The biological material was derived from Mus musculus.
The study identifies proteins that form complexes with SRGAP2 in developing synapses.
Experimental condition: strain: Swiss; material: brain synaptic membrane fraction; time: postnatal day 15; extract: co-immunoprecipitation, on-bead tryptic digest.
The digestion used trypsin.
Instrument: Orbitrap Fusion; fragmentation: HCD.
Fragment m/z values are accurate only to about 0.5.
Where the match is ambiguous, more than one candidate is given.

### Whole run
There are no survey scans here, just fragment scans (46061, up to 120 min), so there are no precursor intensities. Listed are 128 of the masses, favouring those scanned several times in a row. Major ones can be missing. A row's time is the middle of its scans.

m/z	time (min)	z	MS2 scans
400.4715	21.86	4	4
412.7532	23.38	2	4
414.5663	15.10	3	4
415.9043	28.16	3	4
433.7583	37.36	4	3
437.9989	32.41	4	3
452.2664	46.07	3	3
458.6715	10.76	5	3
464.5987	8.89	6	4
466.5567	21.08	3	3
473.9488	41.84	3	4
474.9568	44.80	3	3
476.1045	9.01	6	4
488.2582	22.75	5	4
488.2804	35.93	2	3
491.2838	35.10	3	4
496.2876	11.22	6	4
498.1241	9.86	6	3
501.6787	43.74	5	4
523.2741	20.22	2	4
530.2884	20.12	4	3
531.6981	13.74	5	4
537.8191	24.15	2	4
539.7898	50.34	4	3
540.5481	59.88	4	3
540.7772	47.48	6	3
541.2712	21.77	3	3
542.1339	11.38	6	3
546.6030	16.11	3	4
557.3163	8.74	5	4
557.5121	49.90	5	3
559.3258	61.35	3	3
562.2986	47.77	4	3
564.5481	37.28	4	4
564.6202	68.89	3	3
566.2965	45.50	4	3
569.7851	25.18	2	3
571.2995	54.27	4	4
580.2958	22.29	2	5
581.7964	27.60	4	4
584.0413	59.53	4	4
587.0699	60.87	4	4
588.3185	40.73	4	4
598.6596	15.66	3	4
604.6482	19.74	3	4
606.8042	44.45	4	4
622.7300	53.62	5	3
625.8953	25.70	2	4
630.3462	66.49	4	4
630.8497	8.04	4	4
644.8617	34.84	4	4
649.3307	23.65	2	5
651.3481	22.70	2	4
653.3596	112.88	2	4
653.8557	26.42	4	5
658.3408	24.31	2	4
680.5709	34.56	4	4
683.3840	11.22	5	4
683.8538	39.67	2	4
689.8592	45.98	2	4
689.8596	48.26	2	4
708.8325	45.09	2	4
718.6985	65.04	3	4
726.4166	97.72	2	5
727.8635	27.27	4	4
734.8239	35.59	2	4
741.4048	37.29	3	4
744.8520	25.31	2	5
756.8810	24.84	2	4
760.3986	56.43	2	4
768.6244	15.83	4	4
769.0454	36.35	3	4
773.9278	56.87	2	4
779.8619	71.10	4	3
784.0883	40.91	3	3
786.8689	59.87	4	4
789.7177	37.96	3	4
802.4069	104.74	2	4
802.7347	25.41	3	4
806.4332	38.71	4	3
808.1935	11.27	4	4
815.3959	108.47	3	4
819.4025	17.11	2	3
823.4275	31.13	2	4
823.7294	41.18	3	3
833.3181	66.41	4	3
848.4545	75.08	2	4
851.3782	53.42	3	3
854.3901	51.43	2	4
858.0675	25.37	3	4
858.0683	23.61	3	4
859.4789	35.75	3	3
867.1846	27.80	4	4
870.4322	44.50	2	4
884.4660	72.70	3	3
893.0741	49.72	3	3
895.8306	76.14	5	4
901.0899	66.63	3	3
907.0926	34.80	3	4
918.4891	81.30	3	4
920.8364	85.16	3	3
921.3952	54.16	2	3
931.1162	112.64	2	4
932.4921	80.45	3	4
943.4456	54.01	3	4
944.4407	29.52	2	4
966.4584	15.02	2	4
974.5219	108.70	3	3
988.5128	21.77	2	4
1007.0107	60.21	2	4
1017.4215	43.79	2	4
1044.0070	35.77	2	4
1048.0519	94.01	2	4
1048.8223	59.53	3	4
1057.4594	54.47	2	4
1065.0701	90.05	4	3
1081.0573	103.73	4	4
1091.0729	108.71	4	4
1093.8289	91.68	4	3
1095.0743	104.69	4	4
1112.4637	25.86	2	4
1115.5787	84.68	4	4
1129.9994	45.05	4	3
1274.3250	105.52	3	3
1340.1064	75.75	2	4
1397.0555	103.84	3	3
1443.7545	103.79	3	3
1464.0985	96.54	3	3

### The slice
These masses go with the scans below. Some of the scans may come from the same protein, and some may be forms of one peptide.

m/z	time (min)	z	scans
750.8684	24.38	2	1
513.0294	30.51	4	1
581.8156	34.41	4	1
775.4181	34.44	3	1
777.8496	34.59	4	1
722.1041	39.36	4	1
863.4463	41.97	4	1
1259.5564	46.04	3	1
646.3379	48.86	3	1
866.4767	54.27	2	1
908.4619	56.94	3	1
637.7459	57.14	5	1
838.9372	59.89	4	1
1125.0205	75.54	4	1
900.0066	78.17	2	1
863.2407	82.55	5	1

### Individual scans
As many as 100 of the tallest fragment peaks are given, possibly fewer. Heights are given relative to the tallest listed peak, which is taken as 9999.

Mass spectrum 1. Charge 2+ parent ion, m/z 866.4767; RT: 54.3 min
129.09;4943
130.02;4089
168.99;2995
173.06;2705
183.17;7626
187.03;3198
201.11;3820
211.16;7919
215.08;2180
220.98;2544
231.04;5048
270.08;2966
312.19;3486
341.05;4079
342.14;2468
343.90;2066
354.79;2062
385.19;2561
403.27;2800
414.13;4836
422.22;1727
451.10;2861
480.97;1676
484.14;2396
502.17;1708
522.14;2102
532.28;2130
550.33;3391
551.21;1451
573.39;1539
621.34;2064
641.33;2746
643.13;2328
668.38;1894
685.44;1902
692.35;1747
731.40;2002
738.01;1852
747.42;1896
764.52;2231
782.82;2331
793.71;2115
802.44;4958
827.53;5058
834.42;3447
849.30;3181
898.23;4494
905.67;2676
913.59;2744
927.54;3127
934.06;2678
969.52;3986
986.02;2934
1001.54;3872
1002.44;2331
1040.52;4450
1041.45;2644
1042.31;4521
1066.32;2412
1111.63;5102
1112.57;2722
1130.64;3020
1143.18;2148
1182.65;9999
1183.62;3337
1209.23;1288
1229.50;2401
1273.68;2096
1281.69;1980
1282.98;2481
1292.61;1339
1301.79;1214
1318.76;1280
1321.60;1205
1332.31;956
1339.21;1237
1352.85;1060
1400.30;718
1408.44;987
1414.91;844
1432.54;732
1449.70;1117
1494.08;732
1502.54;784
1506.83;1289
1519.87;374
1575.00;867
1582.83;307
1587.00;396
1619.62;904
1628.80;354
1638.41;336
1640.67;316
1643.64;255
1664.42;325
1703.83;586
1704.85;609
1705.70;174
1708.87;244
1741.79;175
Peak labels: y4+ (414.13); y9+ (827.53); y11+ +AA (969.52); y12+ +A (1040.52); y13+ +A (1111.63); y14+ +A (1182.65); y15+ +V (1281.69); y15++ (641.33); y16+ +A (1352.85); y17+ +P (1449.70); y18+ +G (1506.83); y19++ +P (802.44); b2+ +AG (129.09); b6+ (451.10); b7+ +V (550.33); b8+ +A (621.34); b9+ +A (692.35); b11+ +AA (834.42); b17+ (1318.76); b7-H2O+ (532.28); b14-H2O+ (1001.54); b7+ M+1 (551.21); b14-H2O+ M+1 (1002.44); y12+ M+1 (1041.45); y13+ M+1 (1112.57); y14+ M+1 (1183.62)
Match: AGPGPAVAAAAAGGSLVPAAR - 99%
Source protein: Ubiquitin-conjugating enzyme E2Q-like protein 1 (Ube2ql1, E9QMD2)

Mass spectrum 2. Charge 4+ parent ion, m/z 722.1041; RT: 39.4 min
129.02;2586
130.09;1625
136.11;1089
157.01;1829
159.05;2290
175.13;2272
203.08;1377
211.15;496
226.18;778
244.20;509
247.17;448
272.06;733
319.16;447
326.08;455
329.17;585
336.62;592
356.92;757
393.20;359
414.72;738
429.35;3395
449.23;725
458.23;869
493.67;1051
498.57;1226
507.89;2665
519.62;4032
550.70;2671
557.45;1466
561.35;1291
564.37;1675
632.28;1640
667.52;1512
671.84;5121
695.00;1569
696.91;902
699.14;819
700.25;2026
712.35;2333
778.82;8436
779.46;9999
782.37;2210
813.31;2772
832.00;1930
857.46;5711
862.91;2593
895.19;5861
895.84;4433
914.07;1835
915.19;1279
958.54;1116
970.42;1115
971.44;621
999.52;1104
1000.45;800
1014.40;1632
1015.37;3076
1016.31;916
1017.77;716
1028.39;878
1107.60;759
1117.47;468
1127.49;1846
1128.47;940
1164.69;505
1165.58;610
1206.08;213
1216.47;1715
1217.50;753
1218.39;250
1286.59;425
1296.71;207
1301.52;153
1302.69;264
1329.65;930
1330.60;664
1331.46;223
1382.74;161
Peak labels: y1+ +R (175.13); y5+ (561.35); y6+ +A (632.28); y8+ +PQ (857.46); y8++ (429.35); y9+ +L (970.42); y11+ +GH (1164.69); y12+ +H (1301.52); y13++ +S (695.00); y15++ +PA (778.82); y15+++ (519.62); y16+++ +L (557.45); y24+++ (862.91); y25+++ +P (895.19); b2+ +SD (203.08); b7++ (414.72); b8++ +S (458.23); b10+ +DS (1117.47); b11+ +V (1216.47); b12+ +L (1329.65); b18++ (958.54); b19++ +L (1015.37); b21++ +PQ (1127.49); y1-H2O+ (157.01); a4+ (329.17); immonium W (159.05); y9+ M+1 (971.44); b11+ M+1 (1217.50); b12+ M+1 (1330.60)
Match: SDPGWERSDSVLPASHGHLPQAGSLER - 99%
Source protein: Misshapen-like kinase 1 (Mink1, Q9JM52)

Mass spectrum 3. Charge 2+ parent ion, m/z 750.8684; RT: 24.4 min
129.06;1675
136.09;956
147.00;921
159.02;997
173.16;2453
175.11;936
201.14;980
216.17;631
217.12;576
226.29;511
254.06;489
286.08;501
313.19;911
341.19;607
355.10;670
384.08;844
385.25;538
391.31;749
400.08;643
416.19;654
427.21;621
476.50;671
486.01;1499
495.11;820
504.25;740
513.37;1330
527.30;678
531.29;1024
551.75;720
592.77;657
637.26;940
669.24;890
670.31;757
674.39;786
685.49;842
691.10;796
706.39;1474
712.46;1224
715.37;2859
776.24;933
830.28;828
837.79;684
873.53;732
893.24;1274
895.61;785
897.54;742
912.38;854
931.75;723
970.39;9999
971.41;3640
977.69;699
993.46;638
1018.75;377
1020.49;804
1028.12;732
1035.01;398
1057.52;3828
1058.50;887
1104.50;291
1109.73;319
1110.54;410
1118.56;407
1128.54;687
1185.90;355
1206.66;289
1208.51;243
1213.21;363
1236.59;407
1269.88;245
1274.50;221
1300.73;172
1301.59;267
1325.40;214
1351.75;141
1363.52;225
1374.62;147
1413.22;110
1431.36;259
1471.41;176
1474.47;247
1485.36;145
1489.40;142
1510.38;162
Peak labels: y1+ +R (175.11); y9+ (873.53); y10+ +P (970.39); y10++ (486.01); y11+ +S (1057.52); y12+ +A (1128.54); b2+ +SL (201.14); b6+ (531.29); y3-NH3+ (286.08); y12-H2O+ (1110.54); b4-H2O+ (355.10); b5-NH3+ (427.21); b6-H2O+ (513.37); a2+ (173.16); a5+ (416.19); y7+ or b8+ (715.37); y10+ M+1 (971.41); y11+ M+1 (1058.50)
Match: SLGDASPSAPESVGAR - 99%
Source protein: Dapper homolog 3 (Dact3, Q0PHV7)

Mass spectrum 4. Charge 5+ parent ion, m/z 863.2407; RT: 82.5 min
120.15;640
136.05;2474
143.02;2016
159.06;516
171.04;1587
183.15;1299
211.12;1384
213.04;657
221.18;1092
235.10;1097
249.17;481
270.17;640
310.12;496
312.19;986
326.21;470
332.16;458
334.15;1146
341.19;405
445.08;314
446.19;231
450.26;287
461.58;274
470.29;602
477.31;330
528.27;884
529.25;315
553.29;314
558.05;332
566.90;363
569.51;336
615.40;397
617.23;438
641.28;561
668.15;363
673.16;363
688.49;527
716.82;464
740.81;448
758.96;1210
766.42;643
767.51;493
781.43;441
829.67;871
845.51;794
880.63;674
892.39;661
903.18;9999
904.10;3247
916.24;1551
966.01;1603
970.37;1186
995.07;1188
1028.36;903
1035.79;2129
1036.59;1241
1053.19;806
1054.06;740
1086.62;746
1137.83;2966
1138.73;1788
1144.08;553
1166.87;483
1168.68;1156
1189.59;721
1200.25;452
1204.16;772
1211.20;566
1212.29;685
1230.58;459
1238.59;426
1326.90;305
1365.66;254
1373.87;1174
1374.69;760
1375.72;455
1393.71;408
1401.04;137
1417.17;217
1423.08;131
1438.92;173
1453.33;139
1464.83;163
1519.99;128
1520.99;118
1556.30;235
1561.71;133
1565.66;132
Peak labels: y4+ (528.27); y5+ +L (641.28); y7++ +EE (450.26); y8+ +E (1028.36); y10+ +PL (1238.59); y15++ (903.18); y19+++ (758.96); y20++ +F (1211.20); y23++ +PDL (1373.87); y23+++ (916.24); b2+ +VA (171.04); b3+ +Y (334.15); b9++ (470.29); b11+ +QT (1168.68); a2+ (143.02); y19++ or b30+++ (1137.83); immonium F (120.15); immonium Y (136.05); y4+ M+1 (529.25)
Match: VAYVQLAHGQTFTFPDLFPEKDPRSPEPLEEELPQQR via the M+3 peak - 99%
Source protein: Large ribosomal subunit protein uL23m (Mrpl23, O35972)

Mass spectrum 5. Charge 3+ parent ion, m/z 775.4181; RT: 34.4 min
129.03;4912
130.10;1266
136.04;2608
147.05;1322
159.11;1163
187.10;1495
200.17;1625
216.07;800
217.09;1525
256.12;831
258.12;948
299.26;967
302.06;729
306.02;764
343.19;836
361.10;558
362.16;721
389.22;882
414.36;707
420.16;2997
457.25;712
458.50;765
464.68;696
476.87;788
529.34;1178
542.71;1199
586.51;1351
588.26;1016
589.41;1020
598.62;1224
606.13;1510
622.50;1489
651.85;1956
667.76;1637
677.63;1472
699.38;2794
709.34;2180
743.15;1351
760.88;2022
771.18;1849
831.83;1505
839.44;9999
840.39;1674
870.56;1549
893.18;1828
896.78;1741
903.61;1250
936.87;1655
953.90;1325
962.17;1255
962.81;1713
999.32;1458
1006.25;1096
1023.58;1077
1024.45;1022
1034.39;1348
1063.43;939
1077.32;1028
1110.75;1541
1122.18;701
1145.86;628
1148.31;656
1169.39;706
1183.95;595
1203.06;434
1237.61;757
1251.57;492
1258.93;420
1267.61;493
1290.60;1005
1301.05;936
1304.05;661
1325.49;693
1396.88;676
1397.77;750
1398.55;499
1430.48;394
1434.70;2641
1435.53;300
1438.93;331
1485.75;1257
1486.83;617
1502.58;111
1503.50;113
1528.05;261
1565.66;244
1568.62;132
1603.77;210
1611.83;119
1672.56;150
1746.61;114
Peak labels: y1+ +K (147.05); y4+ +PRE (529.34); y5+ +G (586.51); y6++ +V (343.19); y8+ +PG (839.44); y8++ (420.16); y9++ +L (476.87); y10+ +A (1023.58); y11+ +S (1110.75); y15+ (1396.88); y22++ (1063.43); y22+++ (709.34); b2+ +KA (200.17); b9++ (464.68); b16+ (1485.75); y1-H2O+ (129.03); y2-H2O+ (258.12); y8+ M+1 (840.39); b16+ M+1 (1486.83)
Match: KAPGTQMLTAGSASALPGVGPREK - 99%
Source protein: Oxysterol-binding protein (Osbpl7, A2A716)

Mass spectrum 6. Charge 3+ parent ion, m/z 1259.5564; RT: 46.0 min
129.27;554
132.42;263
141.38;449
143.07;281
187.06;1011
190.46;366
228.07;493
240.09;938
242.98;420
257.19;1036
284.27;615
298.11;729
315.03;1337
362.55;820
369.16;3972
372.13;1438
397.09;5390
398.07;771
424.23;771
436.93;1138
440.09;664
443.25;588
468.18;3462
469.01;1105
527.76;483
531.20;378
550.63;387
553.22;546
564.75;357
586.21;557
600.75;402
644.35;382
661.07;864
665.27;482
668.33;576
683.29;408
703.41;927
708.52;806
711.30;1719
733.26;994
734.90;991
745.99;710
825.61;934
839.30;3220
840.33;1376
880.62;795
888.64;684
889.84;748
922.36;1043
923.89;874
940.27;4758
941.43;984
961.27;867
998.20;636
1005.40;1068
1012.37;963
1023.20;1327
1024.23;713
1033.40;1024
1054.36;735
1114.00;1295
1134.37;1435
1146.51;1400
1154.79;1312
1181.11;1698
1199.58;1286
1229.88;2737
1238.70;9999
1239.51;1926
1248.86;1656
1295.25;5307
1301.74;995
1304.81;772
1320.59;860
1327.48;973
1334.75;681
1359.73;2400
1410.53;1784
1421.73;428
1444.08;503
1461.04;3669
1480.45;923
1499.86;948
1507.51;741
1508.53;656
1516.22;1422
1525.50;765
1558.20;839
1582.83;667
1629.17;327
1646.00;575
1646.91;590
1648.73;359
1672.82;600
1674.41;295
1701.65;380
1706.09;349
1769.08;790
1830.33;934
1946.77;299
Peak labels: none
Match: no peptide assigned

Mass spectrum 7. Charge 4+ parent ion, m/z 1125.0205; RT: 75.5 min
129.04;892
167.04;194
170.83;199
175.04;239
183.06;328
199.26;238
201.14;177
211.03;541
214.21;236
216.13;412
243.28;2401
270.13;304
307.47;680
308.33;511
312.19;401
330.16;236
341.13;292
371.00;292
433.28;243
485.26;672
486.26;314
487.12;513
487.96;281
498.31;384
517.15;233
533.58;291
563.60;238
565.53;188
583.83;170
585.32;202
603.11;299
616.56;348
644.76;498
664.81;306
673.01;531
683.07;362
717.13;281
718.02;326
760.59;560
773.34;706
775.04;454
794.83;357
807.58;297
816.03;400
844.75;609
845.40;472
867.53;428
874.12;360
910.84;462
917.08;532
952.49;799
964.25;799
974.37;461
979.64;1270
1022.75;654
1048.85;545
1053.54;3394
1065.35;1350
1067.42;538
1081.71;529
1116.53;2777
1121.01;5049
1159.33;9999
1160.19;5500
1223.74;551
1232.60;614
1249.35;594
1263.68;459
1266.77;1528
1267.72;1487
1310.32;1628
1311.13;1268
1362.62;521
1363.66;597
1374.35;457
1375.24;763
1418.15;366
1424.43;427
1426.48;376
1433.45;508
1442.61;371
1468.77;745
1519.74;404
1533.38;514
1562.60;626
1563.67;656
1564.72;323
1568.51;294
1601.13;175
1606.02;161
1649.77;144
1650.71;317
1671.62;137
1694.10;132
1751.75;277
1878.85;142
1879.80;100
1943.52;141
Peak labels: y1+ +R (175.04); y4+ +PRG (485.26); y4++ (243.28); y10++ (644.76); y20++ (1159.33); y22++ +SK (1266.77); y23++ +S (1310.32); y24++ +Q (1374.35); b7+ (964.25); b8+ +T (1065.35); b10+ +PS (1249.35); b11+ +L (1362.62); b12+ +A (1433.45); b13+ +E (1562.60); b14+ +S (1649.77); b16+ +TQ (1878.85); b13+ M+1 (1563.67); b16+ M+1 (1879.80)
Match: (ac)-MDFQERDTPSLAESTQSSKPSSTQQASELWEVMEEPRGR - 99%
Source protein: Oxysterol-binding protein (Osbpl7, A2A716)

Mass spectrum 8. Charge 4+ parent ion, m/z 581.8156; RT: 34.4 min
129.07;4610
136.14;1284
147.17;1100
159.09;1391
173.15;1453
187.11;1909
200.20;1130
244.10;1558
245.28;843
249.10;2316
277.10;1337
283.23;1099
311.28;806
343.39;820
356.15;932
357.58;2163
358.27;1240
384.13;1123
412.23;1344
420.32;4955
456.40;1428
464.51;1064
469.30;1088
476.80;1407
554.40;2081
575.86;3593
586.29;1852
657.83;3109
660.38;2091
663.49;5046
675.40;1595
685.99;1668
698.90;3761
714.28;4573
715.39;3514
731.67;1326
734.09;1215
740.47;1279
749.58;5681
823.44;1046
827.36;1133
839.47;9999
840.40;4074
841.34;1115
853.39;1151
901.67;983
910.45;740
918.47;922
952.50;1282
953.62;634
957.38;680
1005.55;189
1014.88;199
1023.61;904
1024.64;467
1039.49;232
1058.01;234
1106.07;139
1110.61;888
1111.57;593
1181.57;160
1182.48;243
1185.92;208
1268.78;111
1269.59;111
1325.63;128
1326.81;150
Same neutral mass as scan 5, at another charge and at about the same time. The peaks in common include that scan's y1+, y5+, y6++, y8+, y8++, y9++, y10+ and y11+.
Peak labels: y1+ +K (147.17); y5+ (586.29); y6++ +V (343.39); y8+ +PG (839.47); y8++ (420.32); y9+ +L (952.50); y9++ (476.80); y10+ +A (1023.61); y11+ +S (1110.61); y12+ +A (1181.57); y13+ +S (1268.78); y14+ +G (1325.63); y14++ (663.49); y15++ +A (698.90); y16++ +T (749.58); y20+++ (657.83); b2+ +KA (200.20); b7+ (714.28); b7++ (357.58); b8+ +L (827.36); y1-H2O+ (129.07); y16-H2O++ (740.47); b9-H2O+ (910.45); b11-NH3+ (1039.49); y8+ M+1 (840.40); y9+ M+1 (953.62); y10+ M+1 (1024.64); y11+ M+1 (1111.57); y13+ M+1 (1269.59)
Match: KAPGTQMLTAGSASALPGVGPREK - 99%
Source protein: Oxysterol-binding protein (Osbpl7, A2A716)

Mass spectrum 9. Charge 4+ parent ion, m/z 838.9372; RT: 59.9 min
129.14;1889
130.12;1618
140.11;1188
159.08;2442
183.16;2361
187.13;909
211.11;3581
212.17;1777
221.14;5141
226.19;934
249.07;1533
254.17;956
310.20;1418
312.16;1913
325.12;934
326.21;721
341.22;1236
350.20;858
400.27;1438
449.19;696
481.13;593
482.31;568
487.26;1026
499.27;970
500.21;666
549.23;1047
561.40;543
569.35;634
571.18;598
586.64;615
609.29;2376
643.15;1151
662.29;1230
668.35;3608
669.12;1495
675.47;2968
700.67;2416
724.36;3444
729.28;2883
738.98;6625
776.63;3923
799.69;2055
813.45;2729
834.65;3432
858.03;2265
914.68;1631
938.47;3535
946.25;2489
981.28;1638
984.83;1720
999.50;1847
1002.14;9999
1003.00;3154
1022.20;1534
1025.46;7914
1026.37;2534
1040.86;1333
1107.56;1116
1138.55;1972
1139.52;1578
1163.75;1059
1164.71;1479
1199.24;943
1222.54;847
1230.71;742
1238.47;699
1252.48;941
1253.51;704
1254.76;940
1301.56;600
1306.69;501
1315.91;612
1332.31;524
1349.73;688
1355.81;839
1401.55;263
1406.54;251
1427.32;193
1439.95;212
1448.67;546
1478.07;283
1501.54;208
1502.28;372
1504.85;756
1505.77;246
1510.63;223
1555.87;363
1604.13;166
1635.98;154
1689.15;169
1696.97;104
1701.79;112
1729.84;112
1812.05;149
Peak labels: y5+ (609.29); y6+ +D (724.36); y8+ +TL (938.47); y9+ +S (1025.46); y10+ +L (1138.55); y11+ +N (1252.48); y12+ +P (1349.73); y12++ (675.47); y27+++ (984.83); b2+ +GT (159.08); b4+ +LQ (400.27); b5+ +V (499.27); b16++ (858.03); b19++ +SSN (1002.14); b19+++ (668.35); b21++ +PN (1107.56); b21+++ (738.98); b22+++ +L (776.63); y1-H2O+ (129.14); b3-H2O+ (254.17); b16-H2O+ (1696.97); y9+ M+1 (1026.37); y10+ M+1 (1139.52); y11+ M+1 (1253.51)
Match: GTLQVPKPFSGPVRLHSSNPNLSTLDFGEEK via the M+1 peak - 80%; or GTLQVPKPFSGPVRLHSSN(deam)PNLSTLDFGEEK - 5%
Source protein: a variant or close relative of Oxysterol-binding protein-related protein 3 (Osbpl3, Q9DBS9)

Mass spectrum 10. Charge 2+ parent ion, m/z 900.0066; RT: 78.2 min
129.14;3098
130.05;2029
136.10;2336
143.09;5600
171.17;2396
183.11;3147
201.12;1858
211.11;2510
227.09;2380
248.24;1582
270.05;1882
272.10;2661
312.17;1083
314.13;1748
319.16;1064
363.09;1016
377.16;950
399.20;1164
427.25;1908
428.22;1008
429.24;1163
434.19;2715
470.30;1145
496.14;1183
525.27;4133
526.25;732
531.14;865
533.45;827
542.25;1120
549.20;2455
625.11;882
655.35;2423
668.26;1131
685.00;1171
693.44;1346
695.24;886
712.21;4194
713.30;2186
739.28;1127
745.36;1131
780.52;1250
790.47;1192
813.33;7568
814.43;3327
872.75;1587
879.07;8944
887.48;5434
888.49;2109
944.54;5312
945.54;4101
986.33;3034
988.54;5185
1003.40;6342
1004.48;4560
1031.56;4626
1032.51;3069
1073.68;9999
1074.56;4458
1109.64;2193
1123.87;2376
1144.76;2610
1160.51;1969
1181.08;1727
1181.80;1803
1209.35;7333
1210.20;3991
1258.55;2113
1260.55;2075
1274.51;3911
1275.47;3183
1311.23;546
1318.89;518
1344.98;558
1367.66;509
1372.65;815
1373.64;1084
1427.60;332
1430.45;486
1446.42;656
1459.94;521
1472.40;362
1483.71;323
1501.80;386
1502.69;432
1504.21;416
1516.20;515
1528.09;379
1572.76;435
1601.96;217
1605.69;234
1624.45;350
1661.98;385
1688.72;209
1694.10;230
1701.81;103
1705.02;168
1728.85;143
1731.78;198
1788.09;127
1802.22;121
Peak labels: y2+ +PR (272.10); y4+ +GV (428.22); y5+ +P (525.27); y7+ +PA (693.44); y8+ +P (790.47); y9+ +P (887.48); y10+ +G (944.54); y11+ +S (1031.56); y12+ +L (1144.76); y14+ +LD (1372.65); y15+ +E (1501.80); y16+ +A (1572.76); b2+ +LL (227.09); b4+ +AE (427.25); b6+ +LD (655.35); y15-H2O+ (1483.71); a3+ (270.05); a4+ (399.20); y5+ M+1 (526.25); y9+ M+1 (888.49); y10+ M+1 (945.54); y11+ M+1 (1032.51); y15+ M+1 (1502.69)
Match: LLAELDLSGPPPAPGVPR - 99%
Source protein: GTP-binding protein REM 2 (Rem2, Q8VEL9)

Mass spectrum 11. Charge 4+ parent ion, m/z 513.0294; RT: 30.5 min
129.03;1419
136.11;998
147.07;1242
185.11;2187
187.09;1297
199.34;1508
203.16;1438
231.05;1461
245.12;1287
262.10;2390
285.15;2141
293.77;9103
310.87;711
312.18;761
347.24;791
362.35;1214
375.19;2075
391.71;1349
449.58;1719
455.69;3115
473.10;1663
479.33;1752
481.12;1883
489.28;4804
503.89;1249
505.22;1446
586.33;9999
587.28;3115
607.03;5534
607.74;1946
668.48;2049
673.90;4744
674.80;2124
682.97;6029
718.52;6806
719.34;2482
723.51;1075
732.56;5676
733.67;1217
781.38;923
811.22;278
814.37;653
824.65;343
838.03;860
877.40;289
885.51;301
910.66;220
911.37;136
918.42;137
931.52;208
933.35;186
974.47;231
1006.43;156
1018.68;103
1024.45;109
Peak labels: y2+ +SR (262.10); y3+ +L (375.19); y4+ +N (489.28); y5+ +P (586.33); y5++ (293.77); y17+++ (607.03); b2+ +DD (231.05); b8+ (814.37); b13++ (682.97); b13+++ (455.69); b14++ +V (732.56); b15++ +P (781.38); b16++ +N (838.03); b13-H2O++ (673.90); b14-H2O++ (723.51); b17-H2O++ (885.51); y2-NH3+ or y4++ (245.12); y5+ M+1 (587.28)
Match: DDTIGRVGRLHGSVPNLSR - 90%
Source protein: Oxysterol-binding protein (Osbpl7, A2A716)

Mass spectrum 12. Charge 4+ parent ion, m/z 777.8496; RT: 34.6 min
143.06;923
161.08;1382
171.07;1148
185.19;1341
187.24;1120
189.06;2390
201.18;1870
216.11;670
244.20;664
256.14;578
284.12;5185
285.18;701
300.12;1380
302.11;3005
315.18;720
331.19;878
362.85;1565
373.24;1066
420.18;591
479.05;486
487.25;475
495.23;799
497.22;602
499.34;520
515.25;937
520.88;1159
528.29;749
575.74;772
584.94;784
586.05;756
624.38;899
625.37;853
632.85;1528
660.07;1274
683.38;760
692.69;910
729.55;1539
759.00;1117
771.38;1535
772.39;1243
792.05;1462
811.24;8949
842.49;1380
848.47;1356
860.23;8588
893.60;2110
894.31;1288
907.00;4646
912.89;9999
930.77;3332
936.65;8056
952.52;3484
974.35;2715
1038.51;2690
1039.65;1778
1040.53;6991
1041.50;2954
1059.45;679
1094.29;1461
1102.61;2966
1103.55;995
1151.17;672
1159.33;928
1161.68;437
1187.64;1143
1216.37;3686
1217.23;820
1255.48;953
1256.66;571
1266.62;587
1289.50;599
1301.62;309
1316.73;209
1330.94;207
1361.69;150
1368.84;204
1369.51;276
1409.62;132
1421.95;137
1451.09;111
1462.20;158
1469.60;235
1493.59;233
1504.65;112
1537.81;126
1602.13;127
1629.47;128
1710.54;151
Peak labels: y2+ +RR (331.19); y5++ +TYE (362.85); y6++ +D (420.18); y8++ +SE (528.29); y13++ (848.47); y15++ +HA (952.52); y17++ +GD (1038.51); y17+++ (692.69); y18++ +Q (1102.61); y19++ +L (1159.33); y20++ +G (1187.64); y21++ +G (1216.37); y21+++ (811.24); y22++ +F (1289.50); y22+++ (860.23); y24++ +GT (1368.84); y24+++ (912.89); y25+++ +A (936.65); y26+++ +L (974.35); b2+ +ST (189.06); b3+ +L (302.11); b4+ +A (373.24); b4++ (187.24); y23-H2O++ (1330.94); b2-H2O+ (171.07); b3-H2O+ (284.12); a2+ (161.08); y20+++ or b9+ (792.05)
Match: STLAGTFGGLQGDHAHEMENSEDTYERR - 99%
Source protein: GTP-binding protein REM 2 (Rem2, Q8VEL9)

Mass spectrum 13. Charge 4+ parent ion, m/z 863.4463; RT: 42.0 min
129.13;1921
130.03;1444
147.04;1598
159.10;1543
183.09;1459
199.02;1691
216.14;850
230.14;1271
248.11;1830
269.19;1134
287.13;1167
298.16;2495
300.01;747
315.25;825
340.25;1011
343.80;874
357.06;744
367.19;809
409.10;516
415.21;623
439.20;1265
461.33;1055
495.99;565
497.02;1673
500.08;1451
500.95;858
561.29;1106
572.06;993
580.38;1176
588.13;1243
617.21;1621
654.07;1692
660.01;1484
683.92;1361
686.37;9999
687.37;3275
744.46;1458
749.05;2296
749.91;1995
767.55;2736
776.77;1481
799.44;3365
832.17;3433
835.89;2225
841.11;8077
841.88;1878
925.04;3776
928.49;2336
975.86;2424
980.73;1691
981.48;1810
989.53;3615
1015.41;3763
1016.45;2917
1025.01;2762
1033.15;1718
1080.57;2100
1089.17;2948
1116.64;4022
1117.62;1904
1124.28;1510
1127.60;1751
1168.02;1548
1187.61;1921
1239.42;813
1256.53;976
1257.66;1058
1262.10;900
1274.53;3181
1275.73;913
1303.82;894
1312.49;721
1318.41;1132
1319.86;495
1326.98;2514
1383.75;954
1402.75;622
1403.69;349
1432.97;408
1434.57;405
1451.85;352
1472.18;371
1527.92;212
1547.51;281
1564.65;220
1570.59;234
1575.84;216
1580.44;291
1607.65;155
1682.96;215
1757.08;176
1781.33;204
Peak labels: y1+ +K (147.04); y2+ +T (248.11); y4+ +NV (461.33); y6+ +PQ (686.37); y6++ (343.80); y7+ +L (799.44); y8+ +E (928.49); y9+ +S (1015.41); y10+ +T (1116.64); y11+ +A (1187.61); y12+ +S (1274.53); y13+ +Q (1402.75); b2+ +QS (216.14); b3+ +V (315.25); b16++ (841.11); b16+++ (561.29); b18++ +PA (925.04); b18+++ (617.21); b19++ +E (989.53); b19+++ (660.01); b20++ +A (1025.01); b20+++ (683.92); b21++ +Q (1089.17); b23++ +SA (1168.02); b25++ +TS (1262.10); b26++ +E (1326.98); y1-H2O+ (129.13); y2-H2O+ (230.14); y12-H2O+ (1256.53); y12-NH3+ (1257.66); b2-NH3+ (199.02); b3-NH3+ (298.16); b16-H2O++ (832.17); b19-H2O++ (980.73); a3+ (287.13); a4+ (415.21); y6+ M+1 (687.37); y9+ M+1 (1016.45); y10+ M+1 (1117.62); y12+ M+1 (1275.73); y13+ M+1 (1403.69)
Match: QSVKERLGPVPSATTEPAEAQSATSELPQNVTK - 99%
Source protein: RNA-binding protein 26 (Rbm26, Q6NZN0)

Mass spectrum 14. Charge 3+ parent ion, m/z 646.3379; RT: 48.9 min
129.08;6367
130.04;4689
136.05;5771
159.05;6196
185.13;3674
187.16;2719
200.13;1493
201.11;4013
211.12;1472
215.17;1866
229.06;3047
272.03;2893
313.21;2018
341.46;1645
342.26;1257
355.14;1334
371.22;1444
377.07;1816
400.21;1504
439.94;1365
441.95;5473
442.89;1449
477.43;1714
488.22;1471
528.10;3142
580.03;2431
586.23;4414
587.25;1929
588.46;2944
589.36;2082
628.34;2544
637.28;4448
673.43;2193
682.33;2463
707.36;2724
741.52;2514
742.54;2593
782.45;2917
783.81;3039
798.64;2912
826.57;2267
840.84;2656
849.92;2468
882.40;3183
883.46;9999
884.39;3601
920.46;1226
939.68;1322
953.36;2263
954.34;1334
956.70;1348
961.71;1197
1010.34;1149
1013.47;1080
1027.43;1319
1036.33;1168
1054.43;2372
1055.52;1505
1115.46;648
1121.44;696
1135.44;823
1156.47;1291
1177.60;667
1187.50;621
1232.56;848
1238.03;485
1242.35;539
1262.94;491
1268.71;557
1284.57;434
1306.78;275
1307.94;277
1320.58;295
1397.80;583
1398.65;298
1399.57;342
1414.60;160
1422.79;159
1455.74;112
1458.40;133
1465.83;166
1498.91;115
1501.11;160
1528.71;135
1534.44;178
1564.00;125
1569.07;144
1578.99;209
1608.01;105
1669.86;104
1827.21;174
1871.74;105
Peak labels: y6+ (586.23); y9+ +PSL (883.46); y13++ (628.34); y16++ +WPG (798.64); b6++ (313.21); b7+ +G (682.33); b8++ +A (377.07); b9+ +E (882.40); b9++ (441.95); b10+ +A (953.36); b10++ (477.43); b11+ +T (1054.43); b2-NH3+ (211.12); a2+ (200.13); immonium W (159.05); y6+ M+1 (587.25); y9+ M+1 (884.39); b10+ M+1 (954.34)
Match: ARGGWPGAEATPSLPLGGSR - 99%
Source protein: Transcription factor BTF3 (Btf3, Q64152)

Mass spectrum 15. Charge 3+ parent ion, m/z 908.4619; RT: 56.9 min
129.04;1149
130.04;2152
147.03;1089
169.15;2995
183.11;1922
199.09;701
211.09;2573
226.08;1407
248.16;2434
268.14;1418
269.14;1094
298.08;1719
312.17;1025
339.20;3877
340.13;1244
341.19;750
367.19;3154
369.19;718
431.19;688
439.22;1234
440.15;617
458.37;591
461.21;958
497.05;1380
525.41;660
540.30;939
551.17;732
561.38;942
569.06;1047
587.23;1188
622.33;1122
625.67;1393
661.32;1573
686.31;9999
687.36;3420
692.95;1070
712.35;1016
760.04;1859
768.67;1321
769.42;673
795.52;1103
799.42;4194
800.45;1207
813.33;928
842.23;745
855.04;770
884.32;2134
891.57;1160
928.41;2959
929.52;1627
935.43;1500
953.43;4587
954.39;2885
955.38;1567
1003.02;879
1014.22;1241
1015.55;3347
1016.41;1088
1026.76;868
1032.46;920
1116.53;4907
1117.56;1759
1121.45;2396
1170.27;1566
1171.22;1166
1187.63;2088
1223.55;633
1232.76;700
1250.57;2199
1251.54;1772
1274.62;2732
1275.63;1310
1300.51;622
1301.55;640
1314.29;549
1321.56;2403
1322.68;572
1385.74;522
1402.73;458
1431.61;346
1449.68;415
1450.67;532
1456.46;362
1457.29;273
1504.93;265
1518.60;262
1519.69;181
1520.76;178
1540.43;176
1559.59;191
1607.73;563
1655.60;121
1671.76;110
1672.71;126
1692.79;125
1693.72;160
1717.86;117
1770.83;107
Against scan 13, the neutral mass is about 727.39 Da lighter. Recurring here: scan 13's y6+, y7+, y8+, y9+, y10+, y11+, y12+ and y13+. Moved by the same mass, divided by the ion's charge: that scan's b18++ to 561.38 (b12++ here), b19++ to 625.67 (b13++ here), b20++ to 661.32 (b14++ here).
Peak labels: y1+ +K (147.03); y2+ +T (248.16); y4+ +NV (461.21); y6+ +PQ (686.31); y7+ +L (799.42); y8+ +E (928.41); y9+ +S (1015.55); y10+ +T (1116.53); y11+ +A (1187.63); y12+ +S (1274.62); y13+ +Q (1402.73); y17+ (1770.83); b3+ +LGP (268.14); b4+ +V (367.19); b6+ +PS (551.17); b7+ +A (622.33); b10+ +TTE (953.43); b12++ +PA (561.38); b13+ +E (1250.57); b13++ (625.67); b14+ +A (1321.56); b14++ (661.32); b15+ +Q (1449.68); b17+ +SA (1607.73); b18++ +T (855.04); y1-H2O+ (129.04); y1-NH3+ (130.04); y13-H2O++ (692.95); b10-H2O+ (935.43); b11-H2O+ (1032.46); b15-H2O+ (1431.61); b16-H2O+ (1518.60); b16-H2O++ (760.04); b17-H2O++ (795.52); a4+ (339.20); b12+ or y22-H2O++ (1121.45); y6+ M+1 (687.36); y7+ M+1 (800.45); y8+ M+1 (929.52); b10+ M+1 (954.39); y9+ M+1 (1016.41); y10+ M+1 (1117.56); b13+ M+1 (1251.54); y12+ M+1 (1275.63); b14+ M+1 (1322.68)
Match: LGPVPSATTEPAEAQSATSELPQNVTK - 99%
Source protein: RNA-binding protein 26 (Rbm26, Q6NZN0)

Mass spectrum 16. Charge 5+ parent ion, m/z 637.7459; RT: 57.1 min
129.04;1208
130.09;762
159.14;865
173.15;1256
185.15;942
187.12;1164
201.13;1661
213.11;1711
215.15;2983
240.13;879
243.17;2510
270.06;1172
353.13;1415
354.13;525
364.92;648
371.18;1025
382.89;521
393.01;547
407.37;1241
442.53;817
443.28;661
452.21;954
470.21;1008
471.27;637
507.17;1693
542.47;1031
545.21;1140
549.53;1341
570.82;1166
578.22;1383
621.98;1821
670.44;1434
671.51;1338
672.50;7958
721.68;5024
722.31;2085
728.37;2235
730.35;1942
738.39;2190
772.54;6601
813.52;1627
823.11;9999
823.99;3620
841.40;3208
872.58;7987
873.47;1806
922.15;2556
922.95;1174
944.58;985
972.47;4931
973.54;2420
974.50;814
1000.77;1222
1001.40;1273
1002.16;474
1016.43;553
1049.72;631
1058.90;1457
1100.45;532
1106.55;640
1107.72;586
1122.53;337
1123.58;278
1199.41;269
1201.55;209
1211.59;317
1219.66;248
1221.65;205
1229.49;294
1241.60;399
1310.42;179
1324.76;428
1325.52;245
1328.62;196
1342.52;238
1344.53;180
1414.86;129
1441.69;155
Peak labels: y14++ (772.54); y15++ +T (823.11); y16++ +V (872.58); y17++ +V (922.15); y19++ +GT (1001.40); y20++ +D (1058.90); y21+++ +P (738.39); y23++ +IM (1229.49); b2+ +IE (243.17); b6+ (728.37); b6++ (364.92); b7+ +I (841.40); b11+ (1241.60); b12+ +T (1342.52); b13+ +V (1441.69); b13++ (721.68); y1-H2O+ (129.04); y2-NH3+ (187.12); y20-H2O++ (1049.72); b12-H2O+ (1324.76); a2+ (215.15); b8+ or y18++ (972.47)
Match: IELDRTIMPDGTVVTTVTTVQSRPRVDGK - 99%
Source protein: Phospholipid transfer protein C2CD2L (C2cd2l, Q80X80)

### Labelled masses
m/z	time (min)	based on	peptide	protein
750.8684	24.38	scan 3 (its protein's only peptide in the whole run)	SLGDASPSAPESVGAR	Dact3 (rests on one peptide)
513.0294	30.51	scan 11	DDTIGRVGRLHGSVPNLSR	Osbpl7
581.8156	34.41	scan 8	KAPGTQMLTAGSASALPGVGPREK	Osbpl7
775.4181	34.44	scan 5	KAPGTQMLTAGSASALPGVGPREK	Osbpl7
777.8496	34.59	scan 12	STLAGTFGGLQGDHAHEMENSEDTYERR	Rem2
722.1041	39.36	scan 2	SDPGWERSDSVLPASHGHLPQAGSLER	Mink1
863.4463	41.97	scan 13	QSVKERLGPVPSATTEPAEAQSATSELPQNVTK	Rbm26
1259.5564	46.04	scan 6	unassigned	-
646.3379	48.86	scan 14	ARGGWPGAEATPSLPLGGSR	Btf3
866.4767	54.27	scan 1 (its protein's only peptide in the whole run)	AGPGPAVAAAAAGGSLVPAAR	Ube2ql1 (rests on one peptide)
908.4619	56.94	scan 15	LGPVPSATTEPAEAQSATSELPQNVTK	Rbm26
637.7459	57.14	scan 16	IELDRTIMPDGTVVTTVTTVQSRPRVDGK	C2cd2l
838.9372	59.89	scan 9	GTLQVPKPFSGPVRLHSSNPNLSTLDFGEEK via the M+1 peak (uncertain)	a variant or close relative of Osbpl3
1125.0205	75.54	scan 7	(ac)-MDFQERDTPSLAESTQSSKPSSTQQASELWEVMEEPRGR	Osbpl7
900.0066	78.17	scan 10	LLAELDLSGPPPAPGVPR	Rem2
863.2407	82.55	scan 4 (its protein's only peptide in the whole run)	VAYVQLAHGQTFTFPDLFPEKDPRSPEPLEEELPQQR via the M+3 peak	Mrpl23 (rests on one peptide)

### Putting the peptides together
- Scans 5, 7, 8 and 11: 3 peptides of Oxysterol-binding protein (Osbpl7, A2A716). These scans cover residues 1-39, 155-178 and 255-273 of its 837 residues.
- Scans 10 and 12: 2 peptides of GTP-binding protein REM 2 (Rem2, Q8VEL9). These scans cover residues 48-65 and 129-156 of its 341 residues.
- Scans 13 and 15: 2 peptides of RNA-binding protein 26 (Rbm26, Q6NZN0). These scans cover residues 639-671 of its 1012 residues.